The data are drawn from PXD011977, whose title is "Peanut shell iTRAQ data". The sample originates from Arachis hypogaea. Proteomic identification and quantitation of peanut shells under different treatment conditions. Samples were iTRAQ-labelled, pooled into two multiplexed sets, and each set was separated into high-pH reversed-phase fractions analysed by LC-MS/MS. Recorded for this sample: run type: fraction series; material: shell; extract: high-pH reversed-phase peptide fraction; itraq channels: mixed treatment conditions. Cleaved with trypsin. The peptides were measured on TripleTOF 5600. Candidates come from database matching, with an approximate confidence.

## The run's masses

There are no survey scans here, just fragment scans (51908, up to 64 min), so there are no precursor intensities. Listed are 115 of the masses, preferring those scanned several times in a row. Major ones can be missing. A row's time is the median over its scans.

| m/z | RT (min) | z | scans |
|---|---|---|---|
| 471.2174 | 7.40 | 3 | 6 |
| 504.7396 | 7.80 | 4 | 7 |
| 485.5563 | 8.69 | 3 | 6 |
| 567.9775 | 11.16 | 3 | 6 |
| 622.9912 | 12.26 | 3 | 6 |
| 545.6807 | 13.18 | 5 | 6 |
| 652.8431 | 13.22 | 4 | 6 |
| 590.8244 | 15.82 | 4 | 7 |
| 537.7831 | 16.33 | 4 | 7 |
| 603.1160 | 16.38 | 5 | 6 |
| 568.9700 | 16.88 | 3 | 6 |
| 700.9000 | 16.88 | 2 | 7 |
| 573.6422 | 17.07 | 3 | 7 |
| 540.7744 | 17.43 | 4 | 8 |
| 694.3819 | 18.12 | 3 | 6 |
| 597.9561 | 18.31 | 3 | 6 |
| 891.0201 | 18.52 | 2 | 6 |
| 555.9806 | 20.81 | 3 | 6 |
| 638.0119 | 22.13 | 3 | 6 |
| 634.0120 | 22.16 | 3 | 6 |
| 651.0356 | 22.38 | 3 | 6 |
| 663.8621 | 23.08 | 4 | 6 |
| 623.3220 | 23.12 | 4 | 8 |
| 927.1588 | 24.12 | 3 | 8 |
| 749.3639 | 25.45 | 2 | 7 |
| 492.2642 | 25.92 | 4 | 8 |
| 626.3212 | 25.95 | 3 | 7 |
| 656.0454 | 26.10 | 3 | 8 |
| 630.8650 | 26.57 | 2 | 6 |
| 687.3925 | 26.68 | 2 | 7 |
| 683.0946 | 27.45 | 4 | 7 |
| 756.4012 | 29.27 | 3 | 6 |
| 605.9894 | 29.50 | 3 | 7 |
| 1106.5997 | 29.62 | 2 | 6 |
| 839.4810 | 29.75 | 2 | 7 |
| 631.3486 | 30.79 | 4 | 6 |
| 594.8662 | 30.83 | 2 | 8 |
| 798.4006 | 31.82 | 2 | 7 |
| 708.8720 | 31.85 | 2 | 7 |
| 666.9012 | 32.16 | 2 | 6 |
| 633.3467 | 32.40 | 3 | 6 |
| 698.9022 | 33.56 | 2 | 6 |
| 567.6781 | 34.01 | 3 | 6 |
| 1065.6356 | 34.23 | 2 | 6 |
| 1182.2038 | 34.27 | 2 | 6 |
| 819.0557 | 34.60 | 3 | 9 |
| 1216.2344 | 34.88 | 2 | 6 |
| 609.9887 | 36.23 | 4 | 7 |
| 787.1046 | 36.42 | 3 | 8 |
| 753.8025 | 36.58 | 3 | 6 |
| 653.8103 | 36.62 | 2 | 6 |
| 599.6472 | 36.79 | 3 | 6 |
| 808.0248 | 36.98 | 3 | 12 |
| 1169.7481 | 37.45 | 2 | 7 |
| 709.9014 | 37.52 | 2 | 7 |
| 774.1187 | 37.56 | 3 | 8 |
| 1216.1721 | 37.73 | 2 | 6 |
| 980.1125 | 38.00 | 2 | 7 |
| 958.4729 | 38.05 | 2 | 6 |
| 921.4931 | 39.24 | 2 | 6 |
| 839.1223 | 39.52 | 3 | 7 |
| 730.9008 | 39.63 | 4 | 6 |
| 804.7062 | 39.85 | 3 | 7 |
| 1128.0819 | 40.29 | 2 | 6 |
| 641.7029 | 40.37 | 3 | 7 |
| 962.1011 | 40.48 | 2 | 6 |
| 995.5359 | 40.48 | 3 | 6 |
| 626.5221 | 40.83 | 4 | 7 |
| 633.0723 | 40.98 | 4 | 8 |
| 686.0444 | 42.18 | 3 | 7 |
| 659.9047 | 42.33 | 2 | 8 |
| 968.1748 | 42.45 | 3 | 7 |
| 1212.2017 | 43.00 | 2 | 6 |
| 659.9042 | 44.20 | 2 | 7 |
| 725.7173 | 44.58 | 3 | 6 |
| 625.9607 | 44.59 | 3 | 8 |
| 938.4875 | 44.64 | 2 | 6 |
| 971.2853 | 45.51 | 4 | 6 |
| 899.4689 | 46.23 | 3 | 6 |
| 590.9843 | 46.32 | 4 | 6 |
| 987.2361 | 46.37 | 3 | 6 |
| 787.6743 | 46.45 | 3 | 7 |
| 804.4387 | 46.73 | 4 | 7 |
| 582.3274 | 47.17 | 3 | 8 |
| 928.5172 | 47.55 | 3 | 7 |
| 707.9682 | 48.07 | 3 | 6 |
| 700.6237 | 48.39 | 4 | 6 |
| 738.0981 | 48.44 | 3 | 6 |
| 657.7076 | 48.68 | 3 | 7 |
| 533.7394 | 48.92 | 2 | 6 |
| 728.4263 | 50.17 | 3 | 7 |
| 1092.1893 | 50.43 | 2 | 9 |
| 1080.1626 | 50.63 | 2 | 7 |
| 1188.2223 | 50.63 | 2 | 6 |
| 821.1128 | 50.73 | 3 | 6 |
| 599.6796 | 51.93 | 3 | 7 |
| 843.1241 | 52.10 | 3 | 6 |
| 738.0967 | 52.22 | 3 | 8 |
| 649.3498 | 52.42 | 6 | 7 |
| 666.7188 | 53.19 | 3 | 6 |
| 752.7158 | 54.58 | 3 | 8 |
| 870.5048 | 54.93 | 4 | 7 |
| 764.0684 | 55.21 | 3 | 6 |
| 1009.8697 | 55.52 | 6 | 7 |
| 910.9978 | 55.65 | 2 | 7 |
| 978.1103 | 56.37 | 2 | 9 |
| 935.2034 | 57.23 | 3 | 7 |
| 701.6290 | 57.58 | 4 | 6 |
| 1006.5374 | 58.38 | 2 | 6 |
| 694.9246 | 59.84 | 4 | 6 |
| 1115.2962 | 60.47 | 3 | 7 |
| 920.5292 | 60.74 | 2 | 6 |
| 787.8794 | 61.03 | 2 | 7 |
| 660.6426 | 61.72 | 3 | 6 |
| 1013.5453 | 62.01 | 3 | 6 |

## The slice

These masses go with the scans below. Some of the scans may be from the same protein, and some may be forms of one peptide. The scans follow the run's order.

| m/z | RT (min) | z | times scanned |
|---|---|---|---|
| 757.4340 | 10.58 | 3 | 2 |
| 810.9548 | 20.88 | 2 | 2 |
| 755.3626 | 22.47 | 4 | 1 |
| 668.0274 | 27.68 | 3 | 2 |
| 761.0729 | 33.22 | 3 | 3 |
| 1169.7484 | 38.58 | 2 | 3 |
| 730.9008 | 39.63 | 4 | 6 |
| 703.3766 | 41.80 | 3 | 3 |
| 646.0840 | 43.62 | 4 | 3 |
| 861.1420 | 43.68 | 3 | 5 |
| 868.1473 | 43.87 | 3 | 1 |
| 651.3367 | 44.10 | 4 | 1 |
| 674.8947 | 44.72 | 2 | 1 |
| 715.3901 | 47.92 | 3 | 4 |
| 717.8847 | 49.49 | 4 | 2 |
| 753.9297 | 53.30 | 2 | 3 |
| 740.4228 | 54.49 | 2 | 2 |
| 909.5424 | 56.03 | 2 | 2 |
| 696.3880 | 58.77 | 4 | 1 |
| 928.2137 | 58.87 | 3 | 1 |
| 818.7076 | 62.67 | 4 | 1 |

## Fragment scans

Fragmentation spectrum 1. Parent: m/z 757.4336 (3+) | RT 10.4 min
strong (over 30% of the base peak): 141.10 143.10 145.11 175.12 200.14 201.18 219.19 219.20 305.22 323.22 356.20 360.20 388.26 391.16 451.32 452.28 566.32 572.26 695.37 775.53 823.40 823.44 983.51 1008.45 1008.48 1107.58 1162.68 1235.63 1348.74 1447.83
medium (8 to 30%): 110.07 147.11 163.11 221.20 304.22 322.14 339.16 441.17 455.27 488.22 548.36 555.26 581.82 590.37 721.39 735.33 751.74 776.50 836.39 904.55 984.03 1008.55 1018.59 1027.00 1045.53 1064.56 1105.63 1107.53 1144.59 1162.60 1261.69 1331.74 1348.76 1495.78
Fragment annotation: 175.12 y1+; 304.22 y2++; 388.26 y4++; 904.55 y5+; 1018.59 y6+; 1105.63 y7+; 581.82 y8++; 1261.69 y9+; 1348.74 y10+; 1447.83 y11+; 452.28 b1+; 566.32 b2+; 695.37 b3+; 823.44 b4+; 1331.74 y10-NH3+; 1235.63 b9-NH3+; 751.74 precursor-NH3+++
Possible peptides:
#1 (+304.21)-FNEQVSVGSNEPAK(+304.21)R | confident, 99%

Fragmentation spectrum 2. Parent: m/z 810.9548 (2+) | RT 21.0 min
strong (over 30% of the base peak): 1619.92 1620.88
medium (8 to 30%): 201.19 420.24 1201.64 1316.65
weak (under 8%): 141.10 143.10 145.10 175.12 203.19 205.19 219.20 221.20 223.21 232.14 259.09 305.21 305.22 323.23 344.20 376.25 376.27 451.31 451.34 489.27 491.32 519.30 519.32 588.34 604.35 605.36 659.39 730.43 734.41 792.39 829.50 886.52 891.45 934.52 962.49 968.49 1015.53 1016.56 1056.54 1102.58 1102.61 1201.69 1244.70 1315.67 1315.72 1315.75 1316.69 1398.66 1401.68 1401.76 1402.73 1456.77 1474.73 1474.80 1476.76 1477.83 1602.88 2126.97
Fragment annotation: 175.12 y1+; 489.27 y5+; 588.34 y6+; 659.39 y7+; 730.43 y8+; 829.50 y9+; 1102.58 y12+; 1201.64 y13+; 420.24 b1+; 792.39 b5+; 962.49 b7+; 1015.53 b8-H2O+; 491.32 a2+; 1620.88 precursor+
Possible peptides:
#1 (+304.21)-DVSGEVAAVGASVR | probable, 90%

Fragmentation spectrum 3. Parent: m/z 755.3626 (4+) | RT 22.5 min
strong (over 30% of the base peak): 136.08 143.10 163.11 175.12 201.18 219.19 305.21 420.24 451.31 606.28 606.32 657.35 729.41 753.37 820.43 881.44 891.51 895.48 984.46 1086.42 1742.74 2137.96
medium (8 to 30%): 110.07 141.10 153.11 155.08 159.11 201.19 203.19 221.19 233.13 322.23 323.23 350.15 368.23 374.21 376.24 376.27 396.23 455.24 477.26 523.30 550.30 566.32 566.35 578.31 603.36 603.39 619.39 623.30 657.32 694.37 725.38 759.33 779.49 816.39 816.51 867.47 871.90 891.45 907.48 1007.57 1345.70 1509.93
Fragment annotation: 175.12 y1+; 657.35 y5+; 984.46 y8+; 871.90 y14++; 2137.96 y18+; 420.24 b1+; 477.26 b2+; 753.37 b4+; 881.44 b5+; 578.31 a3+; 725.38 a4+; 759.33 internal PMMQDR; 110.07 H immonium
Possible peptides:
#1 (+304.21)-N(+0.98)GEFQPGLQPMMQDRPDDMHTIR | probable, 85%
#2 none of these | unlikely, 15%

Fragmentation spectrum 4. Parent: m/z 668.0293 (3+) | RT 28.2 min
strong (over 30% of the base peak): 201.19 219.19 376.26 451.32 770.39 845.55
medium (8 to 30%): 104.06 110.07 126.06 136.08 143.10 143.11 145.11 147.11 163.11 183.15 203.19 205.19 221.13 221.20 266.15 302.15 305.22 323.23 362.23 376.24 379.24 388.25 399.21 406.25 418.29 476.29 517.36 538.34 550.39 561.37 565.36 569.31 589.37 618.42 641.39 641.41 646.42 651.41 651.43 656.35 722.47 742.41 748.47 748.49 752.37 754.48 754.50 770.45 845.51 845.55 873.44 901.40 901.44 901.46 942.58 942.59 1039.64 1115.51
Fragment annotation: 451.32 y1+; 550.39 y2+; 651.43 y3+; 722.47 y4+; 406.25 b1+; 569.31 b2+; 656.35 b3+; 770.39 b4+; 901.44 b5+; 1115.51 b7-H2O+; 873.44 a5+; 104.06 M immonium
Possible peptides:
#1 (+304.21)-TYSNMMTFATVK(+304.21) | confident, 99%
Further peaks fit a co-eluting peptide: (+304.21)-APPAIPLPPPPLSK(+304.21) [z=3] - 641.39 b4+; 754.48 b5+; 942.59 y6+; 1039.64 y7+

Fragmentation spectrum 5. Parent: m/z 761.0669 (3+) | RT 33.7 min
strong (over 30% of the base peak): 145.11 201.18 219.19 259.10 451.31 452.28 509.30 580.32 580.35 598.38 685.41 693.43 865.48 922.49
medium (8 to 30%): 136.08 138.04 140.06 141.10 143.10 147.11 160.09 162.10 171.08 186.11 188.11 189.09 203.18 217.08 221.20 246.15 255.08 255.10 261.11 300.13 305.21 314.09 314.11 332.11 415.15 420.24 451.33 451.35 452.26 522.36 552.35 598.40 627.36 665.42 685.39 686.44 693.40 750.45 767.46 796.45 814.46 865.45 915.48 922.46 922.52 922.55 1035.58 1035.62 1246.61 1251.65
Fragment annotation: 451.31 y1+; 598.38 y2+; 685.41 y3+; 814.46 y4+; 1246.61 y8+; 452.28 b1+; 509.30 b2+; 580.35 b3+; 693.43 b4+; 750.45 b5+; 865.48 b6+; 922.49 b7+; 1035.58 b8+; 1251.65 b10+; 796.45 y4-H2O+; 552.35 a3+; 332.11 internal TDD; 305.21 intact tag
Possible peptides:
#1 (+304.21)-FGAIGDGITDDTESFK(+304.21) | confident, 99%

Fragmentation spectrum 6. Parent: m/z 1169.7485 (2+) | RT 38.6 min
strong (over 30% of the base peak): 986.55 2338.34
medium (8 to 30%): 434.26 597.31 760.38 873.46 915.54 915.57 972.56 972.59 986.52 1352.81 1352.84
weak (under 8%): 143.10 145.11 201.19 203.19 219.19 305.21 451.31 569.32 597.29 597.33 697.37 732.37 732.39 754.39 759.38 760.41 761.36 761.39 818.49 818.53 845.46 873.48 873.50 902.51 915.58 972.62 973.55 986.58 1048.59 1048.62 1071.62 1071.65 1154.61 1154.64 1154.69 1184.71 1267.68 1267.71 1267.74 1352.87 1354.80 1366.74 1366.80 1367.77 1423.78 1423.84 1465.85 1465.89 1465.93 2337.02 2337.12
Fragment annotation: none
Possible peptides: none found

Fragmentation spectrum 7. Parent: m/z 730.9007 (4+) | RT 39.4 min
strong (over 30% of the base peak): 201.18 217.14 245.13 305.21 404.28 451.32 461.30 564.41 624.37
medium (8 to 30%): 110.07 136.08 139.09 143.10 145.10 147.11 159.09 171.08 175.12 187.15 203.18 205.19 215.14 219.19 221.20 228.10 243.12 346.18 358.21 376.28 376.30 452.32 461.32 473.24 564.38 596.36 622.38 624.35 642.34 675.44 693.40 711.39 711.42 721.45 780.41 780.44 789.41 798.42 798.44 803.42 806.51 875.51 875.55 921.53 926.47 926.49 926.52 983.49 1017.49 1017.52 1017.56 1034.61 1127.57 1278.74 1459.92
Fragment annotation: 451.32 y1+; 564.41 y2+; 806.51 y4+; 921.53 y5+; 1034.61 y6+; 1278.74 y8+; 404.28 b1+; 461.30 b2+; 624.37 b3+; 711.39 b4+; 798.44 b5+; 926.49 b6+; 1127.57 b9+; 675.44 y3-NH3+; 693.40 b4-H2O+; 780.41 b5-H2O+; 376.28 a1+; 596.36 a3+; 217.14 internal PF-CO; 245.13 internal PF; 346.18 internal TPF; 358.21 internal PFL; 473.24 internal PFLD; 136.08 Y immonium
Possible peptides:
#1 (+304.21)-VGYSSQGSGSTLITPFLDNQLK(+304.21) | confident, 99%

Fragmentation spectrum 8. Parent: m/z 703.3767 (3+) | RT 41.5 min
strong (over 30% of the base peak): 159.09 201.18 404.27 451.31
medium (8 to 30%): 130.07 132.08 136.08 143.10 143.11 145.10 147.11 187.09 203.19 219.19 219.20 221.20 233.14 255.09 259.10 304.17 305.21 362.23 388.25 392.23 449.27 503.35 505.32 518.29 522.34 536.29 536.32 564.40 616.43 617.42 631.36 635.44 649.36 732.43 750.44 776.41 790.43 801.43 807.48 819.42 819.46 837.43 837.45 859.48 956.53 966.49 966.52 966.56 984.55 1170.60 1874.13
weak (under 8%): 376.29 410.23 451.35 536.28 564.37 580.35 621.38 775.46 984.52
Fragment annotation: 451.31 y1+; 564.40 y2+; 807.48 y4+; 392.23 b1+; 449.27 b2+; 536.29 b3+; 750.44 b5+; 837.45 b6+; 984.52 b7+; 1170.60 b8+; 518.29 b3-H2O+; 631.36 b4-H2O+; 732.43 b5-H2O+; 819.46 b6-H2O+; 966.52 b7-H2O+; 956.53 a7+; 159.09 W immonium
Possible peptides:
#1 (+304.21)-SGSITSFWMDQIK(+304.21) | confident, 99%

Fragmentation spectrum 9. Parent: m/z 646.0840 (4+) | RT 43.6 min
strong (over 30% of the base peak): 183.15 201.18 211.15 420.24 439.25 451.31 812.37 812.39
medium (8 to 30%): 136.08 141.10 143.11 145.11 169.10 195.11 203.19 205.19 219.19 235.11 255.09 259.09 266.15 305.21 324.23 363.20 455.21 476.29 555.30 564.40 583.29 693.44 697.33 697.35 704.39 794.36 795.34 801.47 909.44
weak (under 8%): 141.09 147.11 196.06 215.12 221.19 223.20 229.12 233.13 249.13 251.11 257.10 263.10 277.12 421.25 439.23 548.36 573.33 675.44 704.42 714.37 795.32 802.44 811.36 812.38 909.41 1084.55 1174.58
Fragment annotation: 451.31 y1+; 564.40 y2+; 693.44 y3+; 704.42 y9++; 420.24 b1+; 583.29 b2+; 697.35 b3+; 812.38 b4+; 909.44 b5+; 1174.58 b8+; 675.44 y3-H2O+; 794.36 b4-H2O+; 795.34 b4-NH3+; 555.30 a2+; 266.15 internal PPA; 363.20 internal PPPA; 439.25 internal PLID; 136.08 Y immonium; 305.21 intact tag
Possible peptides:
#1 (+304.21)-DYNDPPPAPLIDFEELK(+304.21) | confident, 99%

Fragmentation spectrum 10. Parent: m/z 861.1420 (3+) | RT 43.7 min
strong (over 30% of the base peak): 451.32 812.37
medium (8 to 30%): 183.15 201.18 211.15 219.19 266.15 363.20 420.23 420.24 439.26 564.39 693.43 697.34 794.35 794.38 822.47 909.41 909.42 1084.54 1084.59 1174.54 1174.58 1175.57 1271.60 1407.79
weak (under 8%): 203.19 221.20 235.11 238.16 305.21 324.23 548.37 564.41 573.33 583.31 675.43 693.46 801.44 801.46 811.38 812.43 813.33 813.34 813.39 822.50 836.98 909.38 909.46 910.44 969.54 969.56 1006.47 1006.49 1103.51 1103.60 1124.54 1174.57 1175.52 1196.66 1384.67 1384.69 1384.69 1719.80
The same neutral mass as scan 9, in a different charge state and at about the same time. Shared peaks include that scan's b1+, b3+, b4+, b5+, b8+, y1+ and y3+.
Fragment annotation: 451.32 y1+; 693.43 y3+; 822.47 y4+; 969.56 y5+; 1084.59 y6+; 1407.79 y9+; 836.98 y12++; 420.24 b1+; 583.31 b2+; 697.34 b3+; 812.37 b4+; 909.42 b5+; 1006.47 b6+; 1174.57 b8+; 1271.60 b9+; 1384.69 b10+; 675.43 y3-H2O+; 794.35 b4-H2O+; 363.20 internal PPPA; 305.21 intact tag
Possible peptides:
#1 (+304.21)-DYNDPPPAPLIDFEELK(+304.21) | confident, 99%

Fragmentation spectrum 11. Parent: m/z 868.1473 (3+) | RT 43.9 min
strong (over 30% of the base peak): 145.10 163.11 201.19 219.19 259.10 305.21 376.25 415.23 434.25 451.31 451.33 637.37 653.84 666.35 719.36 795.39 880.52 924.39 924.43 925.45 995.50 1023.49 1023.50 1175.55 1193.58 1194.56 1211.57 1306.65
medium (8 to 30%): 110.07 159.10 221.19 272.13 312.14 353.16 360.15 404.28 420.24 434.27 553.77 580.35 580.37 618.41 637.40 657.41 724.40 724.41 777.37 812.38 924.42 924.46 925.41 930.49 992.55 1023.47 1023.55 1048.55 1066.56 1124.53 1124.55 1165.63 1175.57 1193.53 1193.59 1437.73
Fragment annotation: 451.33 y1+; 580.35 y2+; 724.41 y4+; 880.52 y6+; 1066.56 y8+; 1165.63 y9+; 434.25 b1+; 666.35 b3+; 795.39 b4+; 924.43 b5+; 1023.50 b6+; 1124.55 b7+; 1211.57 b8+; 1437.73 b10+; 1048.55 y8-H2O+; 777.37 b4-H2O+; 1193.58 b8-H2O+; 1306.65 b9-H2O+; 995.50 a6+; 305.21 intact tag
Possible peptides:
#1 (+304.21)-EMTEEVTSILVADGVSGEK(+304.21) | confident, 99%

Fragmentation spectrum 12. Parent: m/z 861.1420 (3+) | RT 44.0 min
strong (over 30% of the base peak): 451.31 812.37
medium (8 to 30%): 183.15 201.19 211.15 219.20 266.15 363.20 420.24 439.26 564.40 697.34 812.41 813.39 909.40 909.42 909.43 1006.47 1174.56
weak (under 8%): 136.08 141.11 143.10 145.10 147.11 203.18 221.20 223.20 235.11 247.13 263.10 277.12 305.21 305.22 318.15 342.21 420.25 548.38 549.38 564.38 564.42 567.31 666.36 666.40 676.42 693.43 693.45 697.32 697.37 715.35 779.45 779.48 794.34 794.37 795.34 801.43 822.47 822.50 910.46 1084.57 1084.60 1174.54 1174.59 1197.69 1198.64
Same precursor as scan 10 and at about the same time. Recurring here: that scan's b1+, b3+, b4+, b5+, b6+, b8+, y1+ and y6+.
Fragment annotation: 451.31 y1+; 564.40 y2+; 693.45 y3+; 822.50 y4+; 1084.57 y6+; 420.24 b1+; 697.34 b3+; 812.37 b4+; 909.42 b5+; 1006.47 b6+; 1174.56 b8+; 676.42 y3-NH3+; 779.45 y11-H2O++; 794.37 b4-H2O+; 795.34 b4-NH3+; 263.10 internal DF; 266.15 internal PPA; 363.20 internal PPPA; 439.26 internal PLID; 136.08 Y immonium
Possible peptides:
#1 (+304.21)-DYNDPPPAPLIDFEELK(+304.21) | confident, 99%

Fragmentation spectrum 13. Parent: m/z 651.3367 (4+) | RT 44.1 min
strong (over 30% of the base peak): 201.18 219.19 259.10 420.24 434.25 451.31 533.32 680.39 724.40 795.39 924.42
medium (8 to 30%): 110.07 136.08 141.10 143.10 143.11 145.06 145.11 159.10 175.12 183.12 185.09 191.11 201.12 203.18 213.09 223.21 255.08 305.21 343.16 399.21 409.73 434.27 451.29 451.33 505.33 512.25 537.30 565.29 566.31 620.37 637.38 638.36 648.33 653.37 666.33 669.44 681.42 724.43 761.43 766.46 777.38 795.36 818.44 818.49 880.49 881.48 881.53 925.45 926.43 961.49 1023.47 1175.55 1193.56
The same neutral mass as scan 11, at another charge and at about the same time. The peaks in common include scan 11's b1+, b4+, b5+ and y4+.
Fragment annotation: 451.31 y1+; 637.38 y3+; 724.43 y4+; 880.49 y6+; 434.25 b1+; 565.29 b2+; 666.33 b3+; 795.39 b4+; 924.42 b5+; 1023.47 b6+; 648.33 b3-H2O+; 777.38 b4-H2O+; 1193.56 b8-H2O+; 537.30 a2+; 638.36 a3+; 343.16 internal VADG
Possible peptides:
#1 (+304.21)-EMTEEVTSILVADGVSGEK(+304.21) | probable, 90%

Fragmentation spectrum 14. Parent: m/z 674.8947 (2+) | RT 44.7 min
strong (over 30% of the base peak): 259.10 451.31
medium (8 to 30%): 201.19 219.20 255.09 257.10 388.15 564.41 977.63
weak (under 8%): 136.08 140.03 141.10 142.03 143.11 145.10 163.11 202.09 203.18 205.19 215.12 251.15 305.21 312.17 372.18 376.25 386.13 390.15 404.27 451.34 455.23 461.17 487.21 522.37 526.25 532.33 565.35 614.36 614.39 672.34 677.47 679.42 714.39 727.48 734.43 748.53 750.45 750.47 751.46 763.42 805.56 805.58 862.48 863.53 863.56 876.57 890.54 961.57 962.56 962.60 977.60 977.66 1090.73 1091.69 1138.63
Fragment annotation: none
Possible peptides: unassigned

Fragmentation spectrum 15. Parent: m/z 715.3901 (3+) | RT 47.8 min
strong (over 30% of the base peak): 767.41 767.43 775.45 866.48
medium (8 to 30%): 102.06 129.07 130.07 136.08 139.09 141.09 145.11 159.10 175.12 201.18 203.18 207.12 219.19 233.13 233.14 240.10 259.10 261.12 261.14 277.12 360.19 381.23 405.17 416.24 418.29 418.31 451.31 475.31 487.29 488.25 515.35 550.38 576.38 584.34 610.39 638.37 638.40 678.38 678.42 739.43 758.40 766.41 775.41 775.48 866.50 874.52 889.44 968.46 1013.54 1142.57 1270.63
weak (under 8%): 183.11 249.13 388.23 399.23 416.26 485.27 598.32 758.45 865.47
Fragment annotation: 175.12 y1+; 416.26 y3+; 678.38 y5+; 775.45 y6+; 388.23 y6++; 874.52 y7+; 475.31 b2+; 638.37 b3+; 767.43 b4+; 866.50 b5+; 399.23 y3-NH3+; 610.39 a3+; 739.43 a4+; 360.19 internal VPY; 488.25 internal QVPY; 102.06 E immonium; 136.08 Y immonium
Possible peptides:
#1 (+304.21)-LGYEVFEQVPYVQLR | confident, 99%

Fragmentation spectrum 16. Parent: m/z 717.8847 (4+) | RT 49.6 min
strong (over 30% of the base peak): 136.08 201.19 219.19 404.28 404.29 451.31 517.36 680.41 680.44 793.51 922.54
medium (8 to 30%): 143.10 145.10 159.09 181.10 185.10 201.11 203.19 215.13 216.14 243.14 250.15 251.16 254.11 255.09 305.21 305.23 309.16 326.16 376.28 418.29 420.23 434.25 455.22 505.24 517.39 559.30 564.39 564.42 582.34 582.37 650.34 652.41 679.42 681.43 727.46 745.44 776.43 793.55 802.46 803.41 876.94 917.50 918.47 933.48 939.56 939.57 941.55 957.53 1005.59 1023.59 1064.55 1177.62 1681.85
Fragment annotation: 451.31 y1+; 582.34 y2+; 1064.55 y6+; 1177.62 y7+; 404.28 b1+; 517.36 b2+; 680.44 b3+; 793.51 b4+; 922.54 b5+; 1023.59 b6+; 1005.59 b6-H2O+; 376.28 a1+; 305.21 intact tag
Possible peptides:
#1 (+304.21)-VLYLETPSSAPTQLFDGYMK(+304.21) | probable, 90%

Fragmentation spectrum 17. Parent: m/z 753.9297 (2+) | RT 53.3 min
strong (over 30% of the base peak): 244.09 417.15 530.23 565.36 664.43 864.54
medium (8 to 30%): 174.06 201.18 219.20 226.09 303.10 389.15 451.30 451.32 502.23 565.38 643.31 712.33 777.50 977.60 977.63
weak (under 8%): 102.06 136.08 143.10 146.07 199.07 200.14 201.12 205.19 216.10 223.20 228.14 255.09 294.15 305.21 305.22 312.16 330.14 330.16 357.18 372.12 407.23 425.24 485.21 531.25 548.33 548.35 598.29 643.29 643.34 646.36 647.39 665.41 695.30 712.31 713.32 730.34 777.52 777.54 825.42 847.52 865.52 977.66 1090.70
Fragment annotation: 451.32 y1+; 565.36 y2+; 664.43 y3+; 777.52 y4+; 864.54 y5+; 977.63 y6+; 1090.70 y7+; 174.06 b1+; 303.10 b2+; 417.15 b3+; 530.23 b4+; 643.31 b5+; 730.34 b6+; 548.33 y2-NH3+; 647.39 y3-NH3+; 847.52 y5-NH3+; 712.33 b6-H2O+; 713.32 b6-NH3+; 825.42 b7-H2O+; 146.07 a1+; 389.15 a3+; 502.23 a4+; 201.12 internal IS; 244.09 internal EN; 357.18 internal ENL
Possible peptides:
#1 (+42.01)-MENLISLVNK(+304.21) | confident, 99%

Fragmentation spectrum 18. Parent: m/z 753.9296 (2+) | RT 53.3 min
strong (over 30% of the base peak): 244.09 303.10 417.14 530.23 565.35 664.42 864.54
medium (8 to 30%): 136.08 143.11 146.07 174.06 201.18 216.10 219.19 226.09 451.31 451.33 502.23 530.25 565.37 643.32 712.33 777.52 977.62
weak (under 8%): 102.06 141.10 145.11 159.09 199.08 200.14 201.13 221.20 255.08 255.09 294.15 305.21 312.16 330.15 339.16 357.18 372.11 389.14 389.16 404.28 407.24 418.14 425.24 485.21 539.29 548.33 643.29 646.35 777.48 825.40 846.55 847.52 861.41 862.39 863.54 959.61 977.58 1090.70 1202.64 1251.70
The same precursor as scan 17 and at about the same time. The peaks in common include scan 17's b5+, y1+, y2+, y3+, y4+, y5+, y6+ and y7+.
Fragment annotation: 451.31 y1+; 565.35 y2+; 664.42 y3+; 777.52 y4+; 864.54 y5+; 977.62 y6+; 1090.70 y7+; 174.06 b1+; 303.10 b2+; 417.14 b3+; 530.23 b4+; 643.32 b5+; 548.33 y2-NH3+; 846.55 y5-H2O+; 847.52 y5-NH3+; 959.61 y6-H2O+; 712.33 b6-H2O+; 389.14 a3+; 502.23 a4+; 244.09 internal EN; 102.06 E immonium; 305.21 intact tag
Possible peptides:
#1 (+42.01)-MENLISLVNK(+304.21) | confident, 99%

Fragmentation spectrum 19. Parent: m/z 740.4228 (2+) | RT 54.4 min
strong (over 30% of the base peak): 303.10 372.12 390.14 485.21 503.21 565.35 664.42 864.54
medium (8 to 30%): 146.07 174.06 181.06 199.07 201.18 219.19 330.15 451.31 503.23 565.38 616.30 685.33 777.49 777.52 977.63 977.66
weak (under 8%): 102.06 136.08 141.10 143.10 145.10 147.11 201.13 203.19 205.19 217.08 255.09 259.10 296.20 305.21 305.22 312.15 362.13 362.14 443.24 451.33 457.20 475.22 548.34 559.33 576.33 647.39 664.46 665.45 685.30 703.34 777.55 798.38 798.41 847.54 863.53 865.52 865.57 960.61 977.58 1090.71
Fragment annotation: 451.31 y1+; 565.35 y2+; 664.42 y3+; 777.52 y4+; 864.54 y5+; 977.63 y6+; 1090.71 y7+; 174.06 b1+; 303.10 b2+; 390.14 b3+; 503.21 b4+; 616.30 b5+; 703.34 b6+; 548.34 y2-NH3+; 647.39 y3-NH3+; 960.61 y6-NH3+; 372.12 b3-H2O+; 485.21 b4-H2O+; 685.33 b6-H2O+; 798.41 b7-H2O+; 146.07 a1+; 362.14 a3+; 475.22 a4+
Possible peptides:
#1 (+42.01)-MESLISLVNK(+304.21) | confident, 99%

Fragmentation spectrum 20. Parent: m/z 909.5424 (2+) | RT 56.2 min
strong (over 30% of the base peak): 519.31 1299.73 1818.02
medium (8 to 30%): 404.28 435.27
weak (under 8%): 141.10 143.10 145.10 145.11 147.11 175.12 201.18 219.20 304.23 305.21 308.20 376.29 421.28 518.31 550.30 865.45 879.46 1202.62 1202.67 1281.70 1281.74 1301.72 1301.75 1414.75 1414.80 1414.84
Fragment annotation: 175.12 y1+; 435.27 y3+; 550.30 y4+; 1202.67 y10+; 1299.73 y11+; 1414.75 y12+; 404.28 b1+; 519.31 b2+; 376.29 a1+; 1818.02 precursor+; 421.28 internal PPIL; 305.21 intact tag
Possible peptides:
#1 (+304.21)-VDPPILTLDDLFR | confident, 99%

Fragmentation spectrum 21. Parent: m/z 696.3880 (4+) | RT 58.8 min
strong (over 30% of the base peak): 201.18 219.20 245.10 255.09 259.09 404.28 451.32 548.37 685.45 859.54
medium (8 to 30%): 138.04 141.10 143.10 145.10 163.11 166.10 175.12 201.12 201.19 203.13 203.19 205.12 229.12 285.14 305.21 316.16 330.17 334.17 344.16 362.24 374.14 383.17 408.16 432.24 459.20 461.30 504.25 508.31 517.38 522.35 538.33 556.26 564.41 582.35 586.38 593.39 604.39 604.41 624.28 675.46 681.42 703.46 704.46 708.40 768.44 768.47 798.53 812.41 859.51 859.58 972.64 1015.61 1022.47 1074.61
Fragment annotation: 451.32 y1+; 582.35 y2+; 681.42 y3+; 768.47 y4+; 404.28 b1+; 604.39 b3+; 703.46 b4+; 859.54 b6+; 972.64 b7+; 586.38 b3-H2O+; 685.45 b4-H2O+; 675.46 a4+
Possible peptides:
#1 (+304.21)-VLSVVGLLQDEVDPM(+15.99)VSVMK(+304.21) | probable, 90%

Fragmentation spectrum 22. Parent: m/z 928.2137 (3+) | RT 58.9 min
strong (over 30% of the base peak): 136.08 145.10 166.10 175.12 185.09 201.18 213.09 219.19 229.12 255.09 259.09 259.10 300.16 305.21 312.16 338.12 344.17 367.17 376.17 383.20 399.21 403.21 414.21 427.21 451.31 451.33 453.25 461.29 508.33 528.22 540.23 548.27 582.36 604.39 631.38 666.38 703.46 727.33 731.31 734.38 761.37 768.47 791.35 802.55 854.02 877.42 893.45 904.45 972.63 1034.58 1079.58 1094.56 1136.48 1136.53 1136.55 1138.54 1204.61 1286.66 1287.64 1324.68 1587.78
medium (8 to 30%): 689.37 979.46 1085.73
Same neutral mass as scan 21, in a different charge state and at about the same time. Shared peaks include scan 21's b3+, b4+, b7+, y1+, y2+ and y4+.
Fragment annotation: 451.31 y1+; 582.36 y2+; 768.47 y4+; 604.39 b3+; 703.46 b4+; 972.63 b7+; 1085.73 b8+; 1094.56 y7-NH3+; 305.21 intact tag
Possible peptides:
#1 (+304.21)-VLSVVGLLQDEVDPM(+15.99)VSVMK(+304.21) | probable, 90%

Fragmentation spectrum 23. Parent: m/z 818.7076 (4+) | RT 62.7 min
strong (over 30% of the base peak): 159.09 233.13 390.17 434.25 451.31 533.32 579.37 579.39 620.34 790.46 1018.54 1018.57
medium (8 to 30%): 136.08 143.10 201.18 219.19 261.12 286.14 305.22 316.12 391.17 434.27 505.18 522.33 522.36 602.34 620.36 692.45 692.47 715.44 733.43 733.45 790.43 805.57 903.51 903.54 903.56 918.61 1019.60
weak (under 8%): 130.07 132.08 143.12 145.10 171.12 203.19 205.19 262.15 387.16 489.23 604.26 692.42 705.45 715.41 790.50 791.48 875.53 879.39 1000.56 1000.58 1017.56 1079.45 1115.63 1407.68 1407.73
Fragment annotation: 451.31 y1+; 522.36 y2+; 579.37 y3+; 692.47 y4+; 434.25 b1+; 533.32 b2+; 620.36 b3+; 733.45 b4+; 790.46 b5+; 903.54 b6+; 1018.57 b7+; 1115.63 b8+; 1407.73 b10+; 602.34 b3-H2O+; 715.44 b4-H2O+; 1000.56 b7-H2O+; 705.45 a4+; 233.13 internal PY-CO; 261.12 internal PY; 286.14 internal GID; 390.17 internal PYE; 489.23 internal IDPY; 159.09 W immonium
Possible peptides:
#1 (+304.21)-EVSIGIDPYEVFQDAEWALLIGAK(+304.21) | confident, 99%

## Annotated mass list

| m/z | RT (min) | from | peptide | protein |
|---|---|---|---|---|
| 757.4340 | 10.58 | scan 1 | (+304.21)-FNEQVSVGSNEPAK(+304.21)R | SAP domain-containing protein (A0A445B8P8) |
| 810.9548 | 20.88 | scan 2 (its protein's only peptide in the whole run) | (+304.21)-DVSGEVAAVGASVR | Enoyl reductase (ER) domain-containing protein (A0A444Y3Z9) (rests on one peptide) |
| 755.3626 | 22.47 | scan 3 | (+304.21)-N(+0.98)GEFQPGLQPMMQDRPDDMHTIR | Protein kinase domain-containing protein (A0A444Y0H8) |
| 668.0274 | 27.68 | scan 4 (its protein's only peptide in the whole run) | (+304.21)-TYSNMMTFATVK(+304.21) | Serine carboxypeptidase-like (A0A445A209) (rests on one peptide) |
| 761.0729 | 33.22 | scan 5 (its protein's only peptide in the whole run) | (+304.21)-FGAIGDGITDDTESFK(+304.21) | Polygalacturonase (A0A445CMU7) (rests on one peptide) |
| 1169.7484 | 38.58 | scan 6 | unknown | - |
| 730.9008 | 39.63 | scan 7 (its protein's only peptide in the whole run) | (+304.21)-VGYSSQGSGSTLITPFLDNQLK(+304.21) | Proteasome subunit beta (A0A445E9A2) (rests on one peptide) |
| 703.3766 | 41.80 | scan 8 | (+304.21)-SGSITSFWMDQIK(+304.21) | SAP domain-containing protein (A0A445B8P8) |
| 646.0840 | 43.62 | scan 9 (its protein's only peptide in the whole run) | (+304.21)-DYNDPPPAPLIDFEELK(+304.21) | Aquaporin (A0A445BVX6) (rests on one peptide) |
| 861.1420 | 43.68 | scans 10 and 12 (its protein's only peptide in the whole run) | (+304.21)-DYNDPPPAPLIDFEELK(+304.21) | Aquaporin (A0A445BVX6) (rests on one peptide) |
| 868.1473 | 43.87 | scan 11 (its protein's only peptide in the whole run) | (+304.21)-EMTEEVTSILVADGVSGEK(+304.21) | FAD-binding FR-type domain-containing protein (A0A445BET8) (rests on one peptide) |
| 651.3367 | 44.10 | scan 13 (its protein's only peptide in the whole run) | (+304.21)-EMTEEVTSILVADGVSGEK(+304.21) | FAD-binding FR-type domain-containing protein (A0A445BET8) (rests on one peptide) |
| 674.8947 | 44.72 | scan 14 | unknown | - |
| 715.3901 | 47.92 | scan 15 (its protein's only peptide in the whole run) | (+304.21)-LGYEVFEQVPYVQLR | Outer envelope pore protein (A0A445BRU6) (rests on one peptide) |
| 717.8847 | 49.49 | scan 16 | (+304.21)-VLYLETPSSAPTQLFDGYMK(+304.21) | Protein kinase domain-containing protein (A0A444Y0H8) |
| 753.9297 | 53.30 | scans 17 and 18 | (+42.01)-MENLISLVNK(+304.21) | Dynamin-type G domain-containing protein (A0A444Z8B7) |
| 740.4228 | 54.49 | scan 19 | (+42.01)-MESLISLVNK(+304.21) | Dynamin-type G domain-containing protein (A0A445DUF4) |
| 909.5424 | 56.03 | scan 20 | (+304.21)-VDPPILTLDDLFR | SAP domain-containing protein (A0A445B8P8) |
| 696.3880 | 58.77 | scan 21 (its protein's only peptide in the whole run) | (+304.21)-VLSVVGLLQDEVDPM(+15.99)VSVMK(+304.21) | AAA+ ATPase domain-containing protein (A0A445CPZ1) (rests on one peptide) |
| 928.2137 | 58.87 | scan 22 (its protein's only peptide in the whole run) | (+304.21)-VLSVVGLLQDEVDPM(+15.99)VSVMK(+304.21) | AAA+ ATPase domain-containing protein (A0A445CPZ1) (rests on one peptide) |
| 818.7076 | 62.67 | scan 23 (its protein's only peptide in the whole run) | (+304.21)-EVSIGIDPYEVFQDAEWALLIGAK(+304.21) | Malate dehydrogenase [NADP], chloroplastic (A0A444XRL1) (rests on one peptide) |

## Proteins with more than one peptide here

- Scans 1, 8 and 20: 3 peptides of SAP domain-containing protein (Ahy_A10g050154, A0A445B8P8). These scans cover residues 458-472, 557-569 and 688-700 of its 731 residues.
- Scans 3 and 16: 2 peptides of Protein kinase domain-containing protein (Ahy_B08g090713, A0A444Y0H8). These scans cover residues 19-41 and 458-477 of its 1224 residues.